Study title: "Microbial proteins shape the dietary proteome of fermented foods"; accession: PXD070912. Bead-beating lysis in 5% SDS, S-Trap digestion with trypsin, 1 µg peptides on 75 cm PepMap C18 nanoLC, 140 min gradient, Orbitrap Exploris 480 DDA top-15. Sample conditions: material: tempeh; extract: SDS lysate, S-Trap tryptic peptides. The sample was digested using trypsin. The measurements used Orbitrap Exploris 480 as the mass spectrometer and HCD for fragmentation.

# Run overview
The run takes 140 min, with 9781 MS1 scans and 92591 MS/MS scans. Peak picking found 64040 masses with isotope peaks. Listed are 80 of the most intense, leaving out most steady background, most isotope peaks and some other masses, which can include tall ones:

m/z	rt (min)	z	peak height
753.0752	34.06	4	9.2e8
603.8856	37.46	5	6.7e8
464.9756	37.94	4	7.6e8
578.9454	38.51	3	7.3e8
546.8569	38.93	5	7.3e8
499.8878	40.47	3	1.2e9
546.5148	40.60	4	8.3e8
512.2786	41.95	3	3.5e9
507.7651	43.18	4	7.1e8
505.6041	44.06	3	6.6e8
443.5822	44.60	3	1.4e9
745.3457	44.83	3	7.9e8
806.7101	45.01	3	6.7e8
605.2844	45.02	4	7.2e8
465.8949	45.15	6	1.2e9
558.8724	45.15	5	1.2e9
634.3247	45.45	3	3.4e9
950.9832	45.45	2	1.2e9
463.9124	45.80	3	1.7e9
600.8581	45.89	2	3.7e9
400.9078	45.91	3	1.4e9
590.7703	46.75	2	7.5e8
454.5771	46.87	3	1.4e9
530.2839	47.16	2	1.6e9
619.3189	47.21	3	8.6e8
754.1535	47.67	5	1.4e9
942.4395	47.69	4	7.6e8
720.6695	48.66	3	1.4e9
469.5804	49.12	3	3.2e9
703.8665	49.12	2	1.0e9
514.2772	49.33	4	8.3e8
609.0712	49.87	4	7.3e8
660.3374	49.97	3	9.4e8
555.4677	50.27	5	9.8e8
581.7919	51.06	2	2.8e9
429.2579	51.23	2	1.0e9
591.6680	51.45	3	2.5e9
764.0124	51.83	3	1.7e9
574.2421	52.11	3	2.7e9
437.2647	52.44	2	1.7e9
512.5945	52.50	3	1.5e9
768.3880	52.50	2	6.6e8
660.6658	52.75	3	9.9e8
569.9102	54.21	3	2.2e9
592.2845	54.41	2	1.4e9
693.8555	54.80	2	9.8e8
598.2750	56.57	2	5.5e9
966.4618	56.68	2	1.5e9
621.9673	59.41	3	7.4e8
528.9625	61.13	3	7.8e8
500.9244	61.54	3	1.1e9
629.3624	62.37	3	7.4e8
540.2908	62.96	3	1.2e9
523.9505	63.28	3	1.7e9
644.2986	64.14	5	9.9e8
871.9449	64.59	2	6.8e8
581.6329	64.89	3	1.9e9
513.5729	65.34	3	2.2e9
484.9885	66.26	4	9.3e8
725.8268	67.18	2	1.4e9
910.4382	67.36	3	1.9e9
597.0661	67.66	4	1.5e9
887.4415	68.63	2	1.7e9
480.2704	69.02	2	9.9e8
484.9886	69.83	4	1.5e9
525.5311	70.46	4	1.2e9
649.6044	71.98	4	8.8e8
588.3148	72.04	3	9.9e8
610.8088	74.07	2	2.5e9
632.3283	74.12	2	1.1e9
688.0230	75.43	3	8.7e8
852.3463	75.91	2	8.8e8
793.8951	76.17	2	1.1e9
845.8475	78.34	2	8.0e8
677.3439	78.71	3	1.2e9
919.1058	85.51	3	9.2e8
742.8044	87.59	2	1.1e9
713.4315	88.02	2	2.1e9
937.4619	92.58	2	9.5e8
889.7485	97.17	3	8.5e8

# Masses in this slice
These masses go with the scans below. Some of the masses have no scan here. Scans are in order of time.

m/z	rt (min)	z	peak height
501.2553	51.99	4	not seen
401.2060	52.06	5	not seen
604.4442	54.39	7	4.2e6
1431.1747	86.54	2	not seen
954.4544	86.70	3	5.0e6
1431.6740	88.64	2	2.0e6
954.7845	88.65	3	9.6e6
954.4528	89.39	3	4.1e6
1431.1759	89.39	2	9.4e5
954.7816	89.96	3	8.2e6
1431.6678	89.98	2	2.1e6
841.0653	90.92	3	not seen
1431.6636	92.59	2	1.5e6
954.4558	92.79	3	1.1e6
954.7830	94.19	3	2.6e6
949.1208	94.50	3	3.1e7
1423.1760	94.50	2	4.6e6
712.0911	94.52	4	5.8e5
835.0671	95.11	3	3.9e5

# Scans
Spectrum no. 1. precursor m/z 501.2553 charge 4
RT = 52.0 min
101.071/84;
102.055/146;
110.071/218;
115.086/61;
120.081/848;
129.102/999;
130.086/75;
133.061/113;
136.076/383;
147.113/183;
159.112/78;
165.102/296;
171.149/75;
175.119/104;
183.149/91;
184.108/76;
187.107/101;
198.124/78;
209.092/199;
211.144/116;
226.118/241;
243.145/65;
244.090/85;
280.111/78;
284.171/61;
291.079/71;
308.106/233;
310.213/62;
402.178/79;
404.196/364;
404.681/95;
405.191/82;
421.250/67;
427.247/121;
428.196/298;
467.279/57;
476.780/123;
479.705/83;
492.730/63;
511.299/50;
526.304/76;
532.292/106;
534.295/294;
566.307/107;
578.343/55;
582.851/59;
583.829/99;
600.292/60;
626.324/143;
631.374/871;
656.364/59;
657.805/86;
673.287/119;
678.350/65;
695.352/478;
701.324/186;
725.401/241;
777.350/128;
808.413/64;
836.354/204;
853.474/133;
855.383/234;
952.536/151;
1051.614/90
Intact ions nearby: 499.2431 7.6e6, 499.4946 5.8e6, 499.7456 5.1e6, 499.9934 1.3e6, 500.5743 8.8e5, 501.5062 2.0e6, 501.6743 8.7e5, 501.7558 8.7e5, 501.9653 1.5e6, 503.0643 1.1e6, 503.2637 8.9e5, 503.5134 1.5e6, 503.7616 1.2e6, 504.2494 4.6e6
Likeliest peptide: TYHVGDYVDVKVN(deam)GAVHK
ID confidence: very strong, 98%
Interpreted peaks:
y1-H2O	129.102
immonium Y	136.076
y10(2+)	534.295
y7	725.401
immonium H	110.071
b7	836.354
y1	147.113
y6	626.324
y9(2+)	476.780
y8(2+)	427.247
b6	673.287
y11(2+)	583.829
internal-N(deam)GA	244.090
b3	402.178
y1-NH3	130.086
y2	284.171
y12-H2O(2+)	656.364
y5	511.299

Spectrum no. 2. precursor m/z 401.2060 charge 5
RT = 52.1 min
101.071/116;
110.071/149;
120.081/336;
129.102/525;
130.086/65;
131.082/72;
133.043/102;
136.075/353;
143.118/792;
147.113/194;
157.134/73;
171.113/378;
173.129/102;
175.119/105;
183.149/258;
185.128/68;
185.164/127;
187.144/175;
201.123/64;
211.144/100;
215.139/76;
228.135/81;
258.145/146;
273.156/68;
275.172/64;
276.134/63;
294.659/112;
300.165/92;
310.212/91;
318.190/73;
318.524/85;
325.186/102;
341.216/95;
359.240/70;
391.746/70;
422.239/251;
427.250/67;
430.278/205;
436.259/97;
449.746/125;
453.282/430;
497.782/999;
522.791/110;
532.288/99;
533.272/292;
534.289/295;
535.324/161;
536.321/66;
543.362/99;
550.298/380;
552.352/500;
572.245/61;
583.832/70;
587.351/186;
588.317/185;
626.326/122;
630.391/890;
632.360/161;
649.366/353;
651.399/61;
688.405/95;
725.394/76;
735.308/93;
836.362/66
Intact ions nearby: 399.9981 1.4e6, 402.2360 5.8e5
Same neutral mass as scan 1, in a different charge state and at about the same time. The peaks in common include scan 1's b7, y1, y6, y7, y8(2+), y10(2+) and y11(2+).
Likeliest peptide: TYHVGDYVDVKVN(deam)GAVHK
ID confidence: moderate, 75%
Interpreted peaks:
y1-H2O	129.102
immonium Y	136.075
y10(2+)	534.289
y1	147.113
immonium H	110.071
y6	626.326
y9(3+)+i	318.524
y7	725.394
y9(3+)	318.190
y11(2+)	583.832
y8(2+)	427.250
b7	836.362
y1-NH3	130.086

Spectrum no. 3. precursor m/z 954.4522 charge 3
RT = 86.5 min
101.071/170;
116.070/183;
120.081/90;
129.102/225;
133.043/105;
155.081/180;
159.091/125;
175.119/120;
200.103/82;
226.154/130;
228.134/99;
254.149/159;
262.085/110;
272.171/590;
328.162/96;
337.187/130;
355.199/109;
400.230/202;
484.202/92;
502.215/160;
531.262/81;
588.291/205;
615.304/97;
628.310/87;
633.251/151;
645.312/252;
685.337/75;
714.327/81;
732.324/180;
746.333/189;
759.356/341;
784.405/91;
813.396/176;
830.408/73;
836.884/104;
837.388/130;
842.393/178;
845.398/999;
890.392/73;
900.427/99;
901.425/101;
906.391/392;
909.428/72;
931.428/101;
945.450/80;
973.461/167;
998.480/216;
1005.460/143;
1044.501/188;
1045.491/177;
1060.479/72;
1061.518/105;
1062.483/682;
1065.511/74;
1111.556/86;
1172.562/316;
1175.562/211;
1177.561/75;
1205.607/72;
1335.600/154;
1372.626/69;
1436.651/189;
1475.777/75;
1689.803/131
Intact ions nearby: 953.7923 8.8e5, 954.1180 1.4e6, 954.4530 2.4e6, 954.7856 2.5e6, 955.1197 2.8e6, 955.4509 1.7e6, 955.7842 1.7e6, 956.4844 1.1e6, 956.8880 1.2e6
Likeliest peptide: ISGEDLMVQAQPGVTC(cam)LGVM(ox)NGGMQPR
ID confidence: very strong, 99%
Interpreted peaks:
b8	845.398
y10	1062.483
y2	272.171
y8	906.391
y7	759.356
b11	1172.562
y6	645.312
y10-CH4SO	998.480
y11	1175.562
y5	588.291
y3	400.230
b7	746.333
y13	1436.651
b10	1044.501
internal-PG	155.081
y8-CH4SO	842.393
immonium Q	101.071
b9	973.461
b5	502.215
internal-PGV	254.149
y12	1335.600
y9	1005.460
y16	1689.803
y16-NH3(2+)+i	837.388
y1	175.119
internal-TC(cam)	262.085
internal-PGVT	355.199
immonium C(cam)	133.043
y16-NH3(2+)	836.884
internal-VQ	228.134
y17-H2O(2+)	900.427
b6	615.304
internal-QAQ	328.162
b5-H2O	484.202
internal-PGVTC(cam)L	628.310
internal-QA	200.103
y17(2+)	909.428

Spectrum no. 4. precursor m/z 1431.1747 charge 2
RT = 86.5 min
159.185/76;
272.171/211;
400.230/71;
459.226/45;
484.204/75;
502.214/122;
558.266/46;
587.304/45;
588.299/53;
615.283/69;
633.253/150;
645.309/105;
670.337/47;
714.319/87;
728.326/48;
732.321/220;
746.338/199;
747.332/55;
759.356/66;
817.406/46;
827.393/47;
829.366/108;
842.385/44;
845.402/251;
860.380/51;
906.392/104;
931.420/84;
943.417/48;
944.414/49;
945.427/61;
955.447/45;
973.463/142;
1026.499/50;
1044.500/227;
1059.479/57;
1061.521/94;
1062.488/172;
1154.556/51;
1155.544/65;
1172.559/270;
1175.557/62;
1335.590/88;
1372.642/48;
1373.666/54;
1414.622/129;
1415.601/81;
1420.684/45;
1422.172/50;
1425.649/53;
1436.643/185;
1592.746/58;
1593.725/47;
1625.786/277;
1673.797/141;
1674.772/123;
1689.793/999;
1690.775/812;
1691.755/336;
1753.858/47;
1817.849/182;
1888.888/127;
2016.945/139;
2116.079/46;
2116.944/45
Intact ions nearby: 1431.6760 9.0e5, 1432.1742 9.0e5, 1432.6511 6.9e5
The same neutral mass as scan 3, in a different charge state and at about the same time. The peaks in common include that scan's y6, y7, y8, y10, y11, y12, y13 and y16.
Likeliest peptide: ISGEDLMVQAQPGVTC(cam)LGVM(ox)NGGMQPR
ID confidence: very strong, 98%
Interpreted peaks:
y16	1689.793
y16-CH4SO	1625.786
b11	1172.559
b8	845.402
b10	1044.500
y2	272.171
b7	746.338
y13	1436.643
y17	1817.849
y10	1062.488
b9	973.463
y19	2016.945
y18	1888.888
b5	502.214
y6	645.309
y8	906.392
y12	1335.590
b5-H2O	484.204
y3	400.230
y7	759.356
b11-NH3	1155.544
y11	1175.557
y15	1592.746
y5	588.299
b11-H2O	1154.556
precursor-H2O(2+)	1422.172
b10-H2O	1026.499
b7-H2O	728.326
y13-CH4SO	1372.642
b8-H2O	827.393
a8	817.406
b9-H2O	955.447
internal-DLMV	459.226

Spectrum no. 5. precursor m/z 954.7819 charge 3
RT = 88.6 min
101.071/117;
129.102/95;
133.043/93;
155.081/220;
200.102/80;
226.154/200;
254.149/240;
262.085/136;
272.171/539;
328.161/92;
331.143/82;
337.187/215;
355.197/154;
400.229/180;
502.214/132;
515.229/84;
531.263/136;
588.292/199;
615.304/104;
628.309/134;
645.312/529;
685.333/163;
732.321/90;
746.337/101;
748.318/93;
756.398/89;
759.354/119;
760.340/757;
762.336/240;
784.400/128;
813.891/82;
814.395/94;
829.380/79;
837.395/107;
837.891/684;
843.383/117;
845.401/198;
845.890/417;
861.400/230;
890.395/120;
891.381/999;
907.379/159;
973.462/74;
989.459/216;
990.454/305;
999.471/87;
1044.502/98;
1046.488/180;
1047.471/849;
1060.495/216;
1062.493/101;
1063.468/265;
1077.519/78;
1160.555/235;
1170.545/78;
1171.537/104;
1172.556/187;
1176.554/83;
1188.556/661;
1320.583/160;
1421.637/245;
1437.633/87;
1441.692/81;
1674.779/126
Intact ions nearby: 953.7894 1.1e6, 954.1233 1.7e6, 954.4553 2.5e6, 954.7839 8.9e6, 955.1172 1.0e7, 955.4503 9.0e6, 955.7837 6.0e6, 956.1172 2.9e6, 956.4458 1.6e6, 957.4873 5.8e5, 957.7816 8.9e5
Against scan 4, this peptide measures about 0.99 Da heavier. Recurring here: that scan's b5, y2, y3, y5 and y6. Moved by the same mass: that scan's y7 to 760.340.
Likeliest peptide: ISGEDLM(ox)VQAQPGVTC(cam)LGVMN(deam)GGMQPR
ID confidence: very strong, 99%
Interpreted peaks:
y8	891.381
y10	1047.471
y7	760.340
y16(2+)	837.891
b11	1188.556
y2	272.171
y6	645.312
y9	990.454
y13	1421.637
b7	762.336
internal-PGV	254.149
y11	1160.555
b8	861.400
internal-PG	155.081
b9	989.459
b10	1060.495
y5	588.292
y22-NH3(2+)	1172.556
y3	400.229
y12	1320.583
internal-PGVT	355.197
internal-TC(cam)	262.085
internal-PGVTC(cam)L	628.309
b5	502.214
y16	1674.779
b8-H2O	843.383
immonium Q	101.071
b11-NH3	1171.537
b6	615.304
immonium C(cam)	133.043
internal-QAQ	328.161
internal-PGVTC(cam)	515.229
internal-C(cam)LG	331.143
b14	1441.692
internal-QA	200.102
y16-NH3(2+)	829.380
b11-H2O	1170.545

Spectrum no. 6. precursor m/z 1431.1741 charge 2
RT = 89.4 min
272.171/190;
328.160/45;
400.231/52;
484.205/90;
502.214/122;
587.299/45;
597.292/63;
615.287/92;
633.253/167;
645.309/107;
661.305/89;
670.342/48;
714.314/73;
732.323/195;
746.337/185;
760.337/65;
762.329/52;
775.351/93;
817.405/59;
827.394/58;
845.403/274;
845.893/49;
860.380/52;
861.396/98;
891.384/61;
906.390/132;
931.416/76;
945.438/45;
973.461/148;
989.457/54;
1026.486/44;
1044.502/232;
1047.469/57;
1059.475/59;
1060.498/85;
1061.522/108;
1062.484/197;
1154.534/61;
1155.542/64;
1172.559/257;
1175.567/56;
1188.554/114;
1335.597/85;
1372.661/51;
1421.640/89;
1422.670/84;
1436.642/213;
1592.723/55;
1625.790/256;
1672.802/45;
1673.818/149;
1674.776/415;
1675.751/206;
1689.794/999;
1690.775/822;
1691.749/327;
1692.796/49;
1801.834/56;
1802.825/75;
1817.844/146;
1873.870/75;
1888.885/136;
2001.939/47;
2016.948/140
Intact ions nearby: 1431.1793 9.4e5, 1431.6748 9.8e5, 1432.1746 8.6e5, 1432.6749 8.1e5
Same neutral mass as scan 3, in a different charge state, but 3 min later. A modification may sit on another residue here, which would move the fragments between the two sites. Recurring here: scan 3's y2, y3, y8, y10, y11, y12, y13 and y16.
Likeliest peptide: ISGEDLMVQAQPGVTC(cam)LGVMNGGM(ox)QPR
ID confidence: strong, 95%
Interpreted peaks:
y16	1689.794
b8	845.403
b11	1172.559
y16-CH4SO	1625.790
b10	1044.502
y13	1436.642
y10	1062.484
y2	272.171
b7	746.337
b9	973.461
y17	1817.844
y19	2016.948
y18	1888.885
y8	906.390
b5	502.214
y7	775.351
b5-H2O	484.205
y6	661.305
y12	1335.597
precursor-NH3(2+)	1422.670
b11-NH3	1155.542
b6-H2O	597.292
b11-H2O	1154.534
b8-H2O	827.394
y11	1175.567
y15	1592.723
y3	400.231
internal-QAQ	328.160
b10-H2O	1026.486

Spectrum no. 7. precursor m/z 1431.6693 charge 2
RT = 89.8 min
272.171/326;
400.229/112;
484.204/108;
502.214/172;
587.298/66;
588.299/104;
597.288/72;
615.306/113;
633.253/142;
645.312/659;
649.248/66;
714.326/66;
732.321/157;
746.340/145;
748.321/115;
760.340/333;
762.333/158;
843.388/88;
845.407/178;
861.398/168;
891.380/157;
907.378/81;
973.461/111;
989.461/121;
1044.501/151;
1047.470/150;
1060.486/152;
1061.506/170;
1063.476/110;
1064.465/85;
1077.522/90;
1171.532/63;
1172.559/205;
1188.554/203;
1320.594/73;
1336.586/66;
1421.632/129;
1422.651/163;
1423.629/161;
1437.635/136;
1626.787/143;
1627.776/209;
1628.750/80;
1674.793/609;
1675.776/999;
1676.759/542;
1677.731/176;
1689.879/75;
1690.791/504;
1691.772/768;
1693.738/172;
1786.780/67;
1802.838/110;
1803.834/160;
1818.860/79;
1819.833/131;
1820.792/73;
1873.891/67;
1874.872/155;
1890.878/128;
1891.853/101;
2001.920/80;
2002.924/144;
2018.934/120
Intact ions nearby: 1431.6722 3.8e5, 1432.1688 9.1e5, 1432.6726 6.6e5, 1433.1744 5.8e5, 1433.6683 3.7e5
The same neutral mass as scan 5, at another charge. The peaks in common include that scan's y2, y3, y6, y7, y8, y10, y12 and y13.
Likeliest peptide: ISGEDLM(ox)VQAQPGVTC(cam)LGVMN(deam)GGMQPR
ID confidence: very strong, 99%
Interpreted peaks:
y6	645.312
y7	760.340
y2	272.171
y22-NH3(2+)	1172.559
b11	1188.554
b5	502.214
b8	861.398
precursor-H2O(2+)	1422.651
y17+i	1803.834
b7	762.333
y8	891.380
y10	1047.470
y19+i	2002.924
y13	1421.632
b9	989.461
y3	400.229
y17	1802.838
b5-H2O	484.204
b8-H2O	843.388
y19	2001.920
y12	1320.594
b6-H2O	597.288
b11-NH3	1171.532

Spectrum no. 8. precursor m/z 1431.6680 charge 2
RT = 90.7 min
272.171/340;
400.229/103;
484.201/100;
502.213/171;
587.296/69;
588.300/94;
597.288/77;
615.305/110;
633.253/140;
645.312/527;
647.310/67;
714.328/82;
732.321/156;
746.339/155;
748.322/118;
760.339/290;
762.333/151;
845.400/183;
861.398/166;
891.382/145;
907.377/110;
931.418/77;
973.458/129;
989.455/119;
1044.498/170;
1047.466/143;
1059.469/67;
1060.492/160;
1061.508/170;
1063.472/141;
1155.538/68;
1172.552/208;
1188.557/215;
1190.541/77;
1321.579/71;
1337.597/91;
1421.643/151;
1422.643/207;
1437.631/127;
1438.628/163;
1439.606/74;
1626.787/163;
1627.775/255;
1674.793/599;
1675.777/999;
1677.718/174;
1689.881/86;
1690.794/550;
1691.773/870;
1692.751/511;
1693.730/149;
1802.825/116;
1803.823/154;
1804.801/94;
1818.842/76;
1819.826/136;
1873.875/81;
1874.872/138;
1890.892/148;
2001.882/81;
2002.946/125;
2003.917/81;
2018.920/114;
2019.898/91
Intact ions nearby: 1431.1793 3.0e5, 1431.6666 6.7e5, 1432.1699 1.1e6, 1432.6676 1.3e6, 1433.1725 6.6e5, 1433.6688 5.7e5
Same neutral mass as scan 5, at another charge, but 2 min later. Recurring here: that scan's y3, y5, y6, y7, y8, y10, y13 and y16.
Likeliest peptide: ISGEDLM(ox)VQAQPGVTC(cam)LGVMN(deam)GGMQPR
ID confidence: strong, 95%
Interpreted peaks:
y16	1674.793
y6	645.312
y2	272.171
y7	760.339
b11	1188.557
y22-NH3(2+)	1172.552
precursor-H2O(2+)	1422.643
b5	502.213
b8	861.398
b10	1060.492
y17+i	1803.823
b7	762.333
y13	1421.643
y8	891.382
y10	1047.466
y18+i	1874.872
b9	989.455
y17	1802.825
b6	615.305
y3	400.229
b5-H2O	484.201
y5	588.300
y18	1873.875
b6-H2O	597.288

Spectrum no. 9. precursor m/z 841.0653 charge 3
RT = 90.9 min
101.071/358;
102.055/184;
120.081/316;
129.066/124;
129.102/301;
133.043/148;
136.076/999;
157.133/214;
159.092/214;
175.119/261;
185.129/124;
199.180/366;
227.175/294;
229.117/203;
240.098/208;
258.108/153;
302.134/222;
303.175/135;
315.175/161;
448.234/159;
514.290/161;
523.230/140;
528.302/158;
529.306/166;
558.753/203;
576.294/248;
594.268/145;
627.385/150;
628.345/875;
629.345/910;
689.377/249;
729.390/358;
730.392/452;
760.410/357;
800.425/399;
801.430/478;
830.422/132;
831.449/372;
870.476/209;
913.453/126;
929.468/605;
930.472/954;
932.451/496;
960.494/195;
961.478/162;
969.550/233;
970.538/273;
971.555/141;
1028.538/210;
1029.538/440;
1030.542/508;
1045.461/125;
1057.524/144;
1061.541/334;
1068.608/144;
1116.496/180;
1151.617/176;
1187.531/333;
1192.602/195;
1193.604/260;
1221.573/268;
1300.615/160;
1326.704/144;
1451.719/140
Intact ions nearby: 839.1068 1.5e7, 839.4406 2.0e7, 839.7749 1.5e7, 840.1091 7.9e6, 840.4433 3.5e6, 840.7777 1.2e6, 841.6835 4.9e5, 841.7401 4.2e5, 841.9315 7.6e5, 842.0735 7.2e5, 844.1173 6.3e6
Likeliest peptide: DTHGYVGSDLAALC(cam)TEAALQC(cam)IR
ID confidence: very strong, 99%
Interpreted peaks:
immonium Y	136.076
y7	831.449
immonium Q	101.071
y6	760.410
y9	1061.541
b12	1187.531
y10	1221.573
y1	175.119
y5	689.377
y4	576.294
internal-TEA	302.134
b11(2+)	558.753
y8	960.494
immonium E	102.055
b11	1116.496
b13	1300.615
y3	448.234
immonium C(cam)	133.043
b12(2+)	594.268
b10(2+)	523.230
b10	1045.461

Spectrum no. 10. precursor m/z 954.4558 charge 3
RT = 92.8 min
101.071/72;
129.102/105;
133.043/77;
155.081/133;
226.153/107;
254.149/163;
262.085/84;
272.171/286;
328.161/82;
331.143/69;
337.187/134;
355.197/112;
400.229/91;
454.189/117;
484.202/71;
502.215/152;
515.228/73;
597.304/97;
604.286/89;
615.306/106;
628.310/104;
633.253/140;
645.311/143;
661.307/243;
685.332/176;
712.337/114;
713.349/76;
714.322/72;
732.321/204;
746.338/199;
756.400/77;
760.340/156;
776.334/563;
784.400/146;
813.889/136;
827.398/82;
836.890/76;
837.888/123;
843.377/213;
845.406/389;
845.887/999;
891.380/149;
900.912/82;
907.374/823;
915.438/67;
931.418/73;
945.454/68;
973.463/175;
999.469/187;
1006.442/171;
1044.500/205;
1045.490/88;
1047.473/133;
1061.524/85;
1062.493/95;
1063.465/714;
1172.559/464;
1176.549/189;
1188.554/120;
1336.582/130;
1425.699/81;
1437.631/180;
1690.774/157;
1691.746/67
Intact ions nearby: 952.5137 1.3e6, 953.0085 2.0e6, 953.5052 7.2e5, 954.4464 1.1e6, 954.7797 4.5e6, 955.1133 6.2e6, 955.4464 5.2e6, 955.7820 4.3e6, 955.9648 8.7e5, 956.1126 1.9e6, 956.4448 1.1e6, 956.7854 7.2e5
The same neutral mass as scan 4, in a different charge state, but 6 min later. A modification may sit on another residue here, which would move the fragments between the two sites. The peaks in common include that scan's b5, b7, b8, b9, b10, b11, y2 and y3.
Likeliest peptide: ISGEDLMVQAQPGVTC(cam)LGVMNGGM(ox)QPR
ID confidence: strong, 90%
Next best: ISGEDLMVQAQPGVTC(cam)LGVM(ox)NGGMQPR - very weak, 5%
Localization is not certain.
Interpreted peaks, assuming the first:
b11	1172.559
b8	845.406
y2	272.171
y6	661.307
b10	1044.500
b7	746.338
b9	973.463
internal-PGV	254.149
b5	502.215
internal-PGVT	355.197
internal-PGVTC(cam)L	628.310
y3	400.229
y5	604.286
internal-GGM(ox)	262.085
b8-H2O	827.398
y17-NH3(2+)	900.912
internal-QAQ	328.161
b14	1425.699
immonium C(cam)	133.043
y16-NH3(2+)	836.890
internal-PGVTC(cam)	515.228
immonium Q	101.071
b5-H2O	484.202
internal-C(cam)LG	331.143

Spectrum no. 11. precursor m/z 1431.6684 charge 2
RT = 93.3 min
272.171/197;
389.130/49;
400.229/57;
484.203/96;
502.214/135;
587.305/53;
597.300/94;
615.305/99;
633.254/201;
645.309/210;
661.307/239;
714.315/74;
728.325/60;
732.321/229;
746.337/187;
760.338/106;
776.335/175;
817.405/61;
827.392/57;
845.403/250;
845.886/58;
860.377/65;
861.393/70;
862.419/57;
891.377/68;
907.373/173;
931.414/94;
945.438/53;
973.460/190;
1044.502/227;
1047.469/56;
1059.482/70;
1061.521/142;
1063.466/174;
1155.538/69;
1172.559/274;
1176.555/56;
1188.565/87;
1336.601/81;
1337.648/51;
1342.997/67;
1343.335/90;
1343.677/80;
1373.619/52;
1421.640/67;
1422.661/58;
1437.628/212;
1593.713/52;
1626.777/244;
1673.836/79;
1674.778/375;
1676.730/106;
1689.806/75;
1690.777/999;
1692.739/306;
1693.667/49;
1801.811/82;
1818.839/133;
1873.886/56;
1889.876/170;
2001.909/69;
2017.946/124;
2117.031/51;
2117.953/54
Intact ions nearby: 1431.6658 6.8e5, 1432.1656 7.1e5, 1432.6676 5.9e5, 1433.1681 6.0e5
Same precursor as scan 8, but 3 min later. A modification may sit on another residue here, which would move the fragments between the two sites. Shared peaks include scan 8's b5, b6, y2 and y3.
Likeliest peptide: ISGEDLMVQAQPGVTC(cam)LGVMN(deam)GGM(ox)QPR
ID confidence: moderate, 80%
Next best: ISGEDLMVQAQPGVTC(cam)LGVM(ox)N(deam)GGMQPR - very weak, 15%
Localization is not certain.
Interpreted peaks, assuming the first:
y16	1690.777
b11	1172.559
b8	845.403
y16-CH4SO	1626.777
y6	661.307
b10	1044.502
y13	1437.628
y2	272.171
b9	973.460
b7	746.337
y7	776.335
y10	1063.466
y8	907.373
y18	1889.876
b5	502.214
y17	1818.839
y19	2017.946
y14-NH3(2+)	760.338
b6	615.305
b5-H2O	484.203
y17-NH3	1801.811
y12	1336.601
b11-NH3	1155.538
b7-H2O	728.325
y16(2+)	845.886
precursor-H2O(2+)	1422.661
y3	400.229
b8-H2O	827.392
y11	1176.555
a6	587.305
y18(2+)	945.438
y15	1593.713
internal-SGED	389.130

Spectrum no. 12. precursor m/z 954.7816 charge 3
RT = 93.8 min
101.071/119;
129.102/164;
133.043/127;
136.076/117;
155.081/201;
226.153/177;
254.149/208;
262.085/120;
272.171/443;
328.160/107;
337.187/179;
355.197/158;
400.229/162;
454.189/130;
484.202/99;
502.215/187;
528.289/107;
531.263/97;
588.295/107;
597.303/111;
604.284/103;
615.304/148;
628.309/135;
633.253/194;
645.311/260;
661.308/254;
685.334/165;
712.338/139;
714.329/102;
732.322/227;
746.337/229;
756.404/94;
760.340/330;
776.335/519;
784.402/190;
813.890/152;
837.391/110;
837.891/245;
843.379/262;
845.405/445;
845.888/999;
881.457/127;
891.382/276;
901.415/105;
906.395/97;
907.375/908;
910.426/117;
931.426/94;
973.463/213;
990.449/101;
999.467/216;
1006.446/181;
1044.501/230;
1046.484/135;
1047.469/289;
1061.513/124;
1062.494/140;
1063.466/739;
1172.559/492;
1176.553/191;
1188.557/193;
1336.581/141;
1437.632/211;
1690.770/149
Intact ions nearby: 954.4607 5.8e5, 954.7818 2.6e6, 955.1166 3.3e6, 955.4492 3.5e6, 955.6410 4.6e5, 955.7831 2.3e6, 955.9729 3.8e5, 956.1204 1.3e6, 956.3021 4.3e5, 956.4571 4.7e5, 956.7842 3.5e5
Same precursor as scan 5, but 5 min later. A modification may sit on another residue here, which would move the fragments between the two sites. Recurring here: that scan's b5, b6, y2 and y3.
Likeliest peptide: ISGEDLMVQAQPGVTC(cam)LGVMN(deam)GGM(ox)QPR
ID confidence: weak, 55%
Next best: ISGEDLMVQAQPGVTC(cam)LGVM(ox)N(deam)GGMQPR - weak, 45%
Localization is not certain.
Interpreted peaks, assuming the first:
y16(2+)	845.888
y8	907.375
y10	1063.466
y7	776.335
b11	1172.559
b8	845.405
y2	272.171
y14-NH3(2+)	760.340
y8-CH4SO	843.379
y6	661.308
b10	1044.501
b7	746.337
y10-CH4SO	999.467
b9	973.463
y13	1437.632
internal-PGV	254.149
internal-PG	155.081
y11	1176.553
b5	502.215
y9	1006.446
y3	400.229
internal-PGVT	355.197
y16-CH4SO(2+)	813.890
y16	1690.770
b6	615.304
y12	1336.581
y7-CH4SO	712.338
internal-PGVTC(cam)L	628.309
y8(2+)	454.189
immonium C(cam)	133.043
internal-TC(cam)	262.085
immonium Q	101.071
internal-QAQ	328.160
y5	604.284
b5-H2O	484.202

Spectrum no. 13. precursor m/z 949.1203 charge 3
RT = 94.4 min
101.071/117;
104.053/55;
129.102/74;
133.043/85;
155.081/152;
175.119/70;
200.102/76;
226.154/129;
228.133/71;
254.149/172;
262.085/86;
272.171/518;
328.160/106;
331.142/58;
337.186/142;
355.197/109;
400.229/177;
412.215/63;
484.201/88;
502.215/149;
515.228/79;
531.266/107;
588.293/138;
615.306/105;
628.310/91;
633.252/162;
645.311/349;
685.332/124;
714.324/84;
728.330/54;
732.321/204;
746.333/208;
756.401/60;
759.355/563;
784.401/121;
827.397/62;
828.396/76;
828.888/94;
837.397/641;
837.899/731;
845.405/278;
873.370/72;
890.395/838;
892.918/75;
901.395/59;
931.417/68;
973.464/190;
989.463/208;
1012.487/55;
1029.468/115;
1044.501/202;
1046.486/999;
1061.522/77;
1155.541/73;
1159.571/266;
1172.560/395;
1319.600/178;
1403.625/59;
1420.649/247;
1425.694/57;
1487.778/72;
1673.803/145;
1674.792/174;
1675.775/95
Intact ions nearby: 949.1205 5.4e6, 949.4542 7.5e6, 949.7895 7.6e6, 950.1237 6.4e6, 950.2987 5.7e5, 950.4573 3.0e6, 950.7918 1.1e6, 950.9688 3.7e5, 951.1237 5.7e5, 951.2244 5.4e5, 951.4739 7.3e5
Against scan 6, this peptide measures about 15.99 Da lighter. Shared peaks include that scan's b5, b7, b8, b9, b10, b11, y2 and y3. Shifted by that mass: scan 6's y6 to 645.311, y7 to 759.355, y8 to 890.395, y10 to 1046.486, y11 to 1159.571.
Likeliest peptide: ISGEDLMVQAQPGVTC(cam)LGVMNGGMQPR
ID confidence: very strong, 99%
Interpreted peaks:
y10	1046.486
y8	890.395
y16(2+)+i	837.899
y16(2+)	837.397
y7	759.355
y2	272.171
b11	1172.560
y6	645.311
b8	845.405
y11	1159.571
y13	1420.649
b7	746.333
y9	989.463
b10	1044.501
b9	973.464
y12	1319.600
y3	400.229
internal-PGV	254.149
internal-PG	155.081
b5	502.215
y5	588.293
immonium Q	101.071
internal-PGVT	355.197
y4	531.266
internal-QAQ	328.160
y16-NH3(2+)	828.888
internal-PGVTC(cam)L	628.310
b5-H2O	484.201
internal-TC(cam)	262.085
immonium C(cam)	133.043
y10-NH3(2+)	515.228
y16-H2O(2+)	828.396
internal-QA	200.102
y17-NH3(2+)	892.918
b11-NH3	1155.541
y8-NH3	873.370
internal-VQ	228.133
y1	175.119
b8-H2O	827.397
y13-NH3	1403.625
internal-C(cam)LG	331.142
b14	1425.694
immonium M	104.053
b7-H2O	728.330

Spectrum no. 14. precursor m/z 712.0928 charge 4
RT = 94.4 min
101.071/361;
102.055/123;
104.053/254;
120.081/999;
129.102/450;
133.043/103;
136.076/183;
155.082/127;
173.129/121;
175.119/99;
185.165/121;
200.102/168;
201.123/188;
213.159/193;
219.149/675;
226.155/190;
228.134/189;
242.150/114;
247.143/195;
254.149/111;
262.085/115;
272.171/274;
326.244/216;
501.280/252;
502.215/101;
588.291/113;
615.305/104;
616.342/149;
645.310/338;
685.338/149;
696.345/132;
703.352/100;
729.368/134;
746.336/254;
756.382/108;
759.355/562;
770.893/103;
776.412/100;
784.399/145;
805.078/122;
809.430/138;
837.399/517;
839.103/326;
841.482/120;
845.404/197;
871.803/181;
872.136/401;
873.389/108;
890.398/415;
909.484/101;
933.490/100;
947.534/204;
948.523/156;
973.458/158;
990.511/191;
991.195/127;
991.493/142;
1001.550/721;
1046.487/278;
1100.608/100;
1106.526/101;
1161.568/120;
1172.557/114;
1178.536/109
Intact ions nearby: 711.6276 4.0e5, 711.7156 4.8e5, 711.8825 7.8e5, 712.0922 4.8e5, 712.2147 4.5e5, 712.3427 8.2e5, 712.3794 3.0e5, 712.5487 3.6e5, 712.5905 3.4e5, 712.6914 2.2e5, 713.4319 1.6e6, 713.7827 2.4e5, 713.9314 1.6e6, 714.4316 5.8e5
Same neutral mass as scan 13, at another charge and at about the same time. Recurring here: scan 13's y1, y2, y5, y6, y7, y8, y10 and y16(2+).
Likeliest peptide: ISGEDLMVQAQPGVTC(cam)LGVMNGGMQPR
ID confidence: very strong, 99%
Interpreted peaks:
y7	759.355
y16(2+)	837.399
y8	890.398
immonium Q	101.071
y6	645.310
y10	1046.487
y2	272.171
immonium M	104.053
b7	746.336
b8	845.404
b2	201.123
b9	973.458
immonium E	102.055
a2	173.129
b11	1172.557
y5	588.291
internal-PGV	254.149
b6	615.305
immonium C(cam)	133.043
b5	502.215
y1	175.119

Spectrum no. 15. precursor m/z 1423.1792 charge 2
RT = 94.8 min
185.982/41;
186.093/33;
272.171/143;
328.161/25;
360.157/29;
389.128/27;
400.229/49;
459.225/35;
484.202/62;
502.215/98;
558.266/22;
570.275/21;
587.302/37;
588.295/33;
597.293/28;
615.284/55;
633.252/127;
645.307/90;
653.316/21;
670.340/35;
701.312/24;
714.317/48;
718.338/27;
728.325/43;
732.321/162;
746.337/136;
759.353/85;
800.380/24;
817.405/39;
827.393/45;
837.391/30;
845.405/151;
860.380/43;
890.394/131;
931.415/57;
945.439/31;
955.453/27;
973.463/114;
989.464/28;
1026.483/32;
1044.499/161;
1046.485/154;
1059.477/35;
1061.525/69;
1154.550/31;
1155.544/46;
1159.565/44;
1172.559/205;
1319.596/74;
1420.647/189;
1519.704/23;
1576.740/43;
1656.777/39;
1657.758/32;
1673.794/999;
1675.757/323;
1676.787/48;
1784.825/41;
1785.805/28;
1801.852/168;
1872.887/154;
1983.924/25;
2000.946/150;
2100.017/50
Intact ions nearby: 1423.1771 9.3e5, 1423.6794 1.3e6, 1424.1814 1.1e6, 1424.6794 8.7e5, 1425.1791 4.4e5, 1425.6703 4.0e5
The same neutral mass as scan 14, in a different charge state and at about the same time. Recurring here: that scan's b11, y2, y5, y6, y7, y8, y10 and y16(2+).
Likeliest peptide: ISGEDLMVQAQPGVTC(cam)LGVMNGGMQPR
ID confidence: very strong, 99%
Interpreted peaks:
y16	1673.794
b11	1172.559
y13	1420.647
y17	1801.852
b10	1044.499
y18	1872.887
y10	1046.485
b8	845.405
y19	2000.946
y2	272.171
b7	746.337
y8	890.394
b9	973.463
b5	502.215
y6	645.307
y7	759.353
y12	1319.596
b5-H2O	484.202
y20	2100.017
y3	400.229
b8-H2O	827.393
y11	1159.565
b7-H2O	728.325
y15	1576.740
y17-NH3	1784.825
a8	817.405
internal-DLMV	459.225
y5	588.295
b10-H2O	1026.483
b11-H2O	1154.550
y16(2+)	837.391
internal-DLM	360.157
y9	989.464
b6-H2O	597.293
internal-SGED	389.128
b9-H2O	955.453
a7	718.338
internal-QAQ	328.161
y19-NH3	1983.924
y14	1519.704

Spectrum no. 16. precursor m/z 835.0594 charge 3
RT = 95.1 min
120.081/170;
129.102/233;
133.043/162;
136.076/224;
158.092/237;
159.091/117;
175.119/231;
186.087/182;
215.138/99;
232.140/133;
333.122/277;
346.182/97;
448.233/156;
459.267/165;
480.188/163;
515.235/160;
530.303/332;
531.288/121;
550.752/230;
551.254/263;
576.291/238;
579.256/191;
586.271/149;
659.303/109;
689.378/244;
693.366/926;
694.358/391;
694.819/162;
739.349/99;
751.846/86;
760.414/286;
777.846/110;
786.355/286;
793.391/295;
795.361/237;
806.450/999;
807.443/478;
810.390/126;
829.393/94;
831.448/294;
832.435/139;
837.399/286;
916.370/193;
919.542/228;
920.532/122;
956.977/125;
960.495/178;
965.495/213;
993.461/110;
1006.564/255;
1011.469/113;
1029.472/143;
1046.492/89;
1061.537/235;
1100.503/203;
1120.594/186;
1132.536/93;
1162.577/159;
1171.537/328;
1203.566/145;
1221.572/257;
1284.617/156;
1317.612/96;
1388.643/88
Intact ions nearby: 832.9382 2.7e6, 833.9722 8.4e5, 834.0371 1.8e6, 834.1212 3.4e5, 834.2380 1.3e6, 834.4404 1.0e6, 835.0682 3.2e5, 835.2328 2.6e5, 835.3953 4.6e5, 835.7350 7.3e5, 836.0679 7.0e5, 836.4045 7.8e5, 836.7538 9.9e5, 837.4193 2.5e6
Likeliest peptide: no peptide assigned

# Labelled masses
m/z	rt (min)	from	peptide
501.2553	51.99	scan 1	TYHVGDYVDVKVN(deam)GAVHK
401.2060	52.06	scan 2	TYHVGDYVDVKVN(deam)GAVHK (uncertain)
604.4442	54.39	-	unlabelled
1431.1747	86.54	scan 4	ISGEDLMVQAQPGVTC(cam)LGVM(ox)NGGMQPR
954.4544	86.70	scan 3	ISGEDLMVQAQPGVTC(cam)LGVM(ox)NGGMQPR
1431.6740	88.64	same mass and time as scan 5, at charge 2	ISGEDLM(ox)VQAQPGVTC(cam)LGVMN(deam)GGMQPR
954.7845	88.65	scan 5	ISGEDLM(ox)VQAQPGVTC(cam)LGVMN(deam)GGMQPR
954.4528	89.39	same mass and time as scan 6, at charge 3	ISGEDLMVQAQPGVTC(cam)LGVMNGGM(ox)QPR
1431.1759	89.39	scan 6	ISGEDLMVQAQPGVTC(cam)LGVMNGGM(ox)QPR
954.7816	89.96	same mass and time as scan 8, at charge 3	ISGEDLM(ox)VQAQPGVTC(cam)LGVMN(deam)GGMQPR
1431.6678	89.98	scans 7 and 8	ISGEDLM(ox)VQAQPGVTC(cam)LGVMN(deam)GGMQPR
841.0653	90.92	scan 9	DTHGYVGSDLAALC(cam)TEAALQC(cam)IR
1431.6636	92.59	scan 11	ISGEDLMVQAQPGVTC(cam)LGVMN(deam)GGM(ox)QPR (site uncertain)
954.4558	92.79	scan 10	ISGEDLMVQAQPGVTC(cam)LGVMNGGM(ox)QPR (site uncertain)
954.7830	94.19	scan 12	ISGEDLMVQAQPGVTC(cam)LGVMN(deam)GGM(ox)QPR (site uncertain)
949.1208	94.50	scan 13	ISGEDLMVQAQPGVTC(cam)LGVMNGGMQPR
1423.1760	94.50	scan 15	ISGEDLMVQAQPGVTC(cam)LGVMNGGMQPR
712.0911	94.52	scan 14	ISGEDLMVQAQPGVTC(cam)LGVMNGGMQPR
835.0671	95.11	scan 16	unlabelled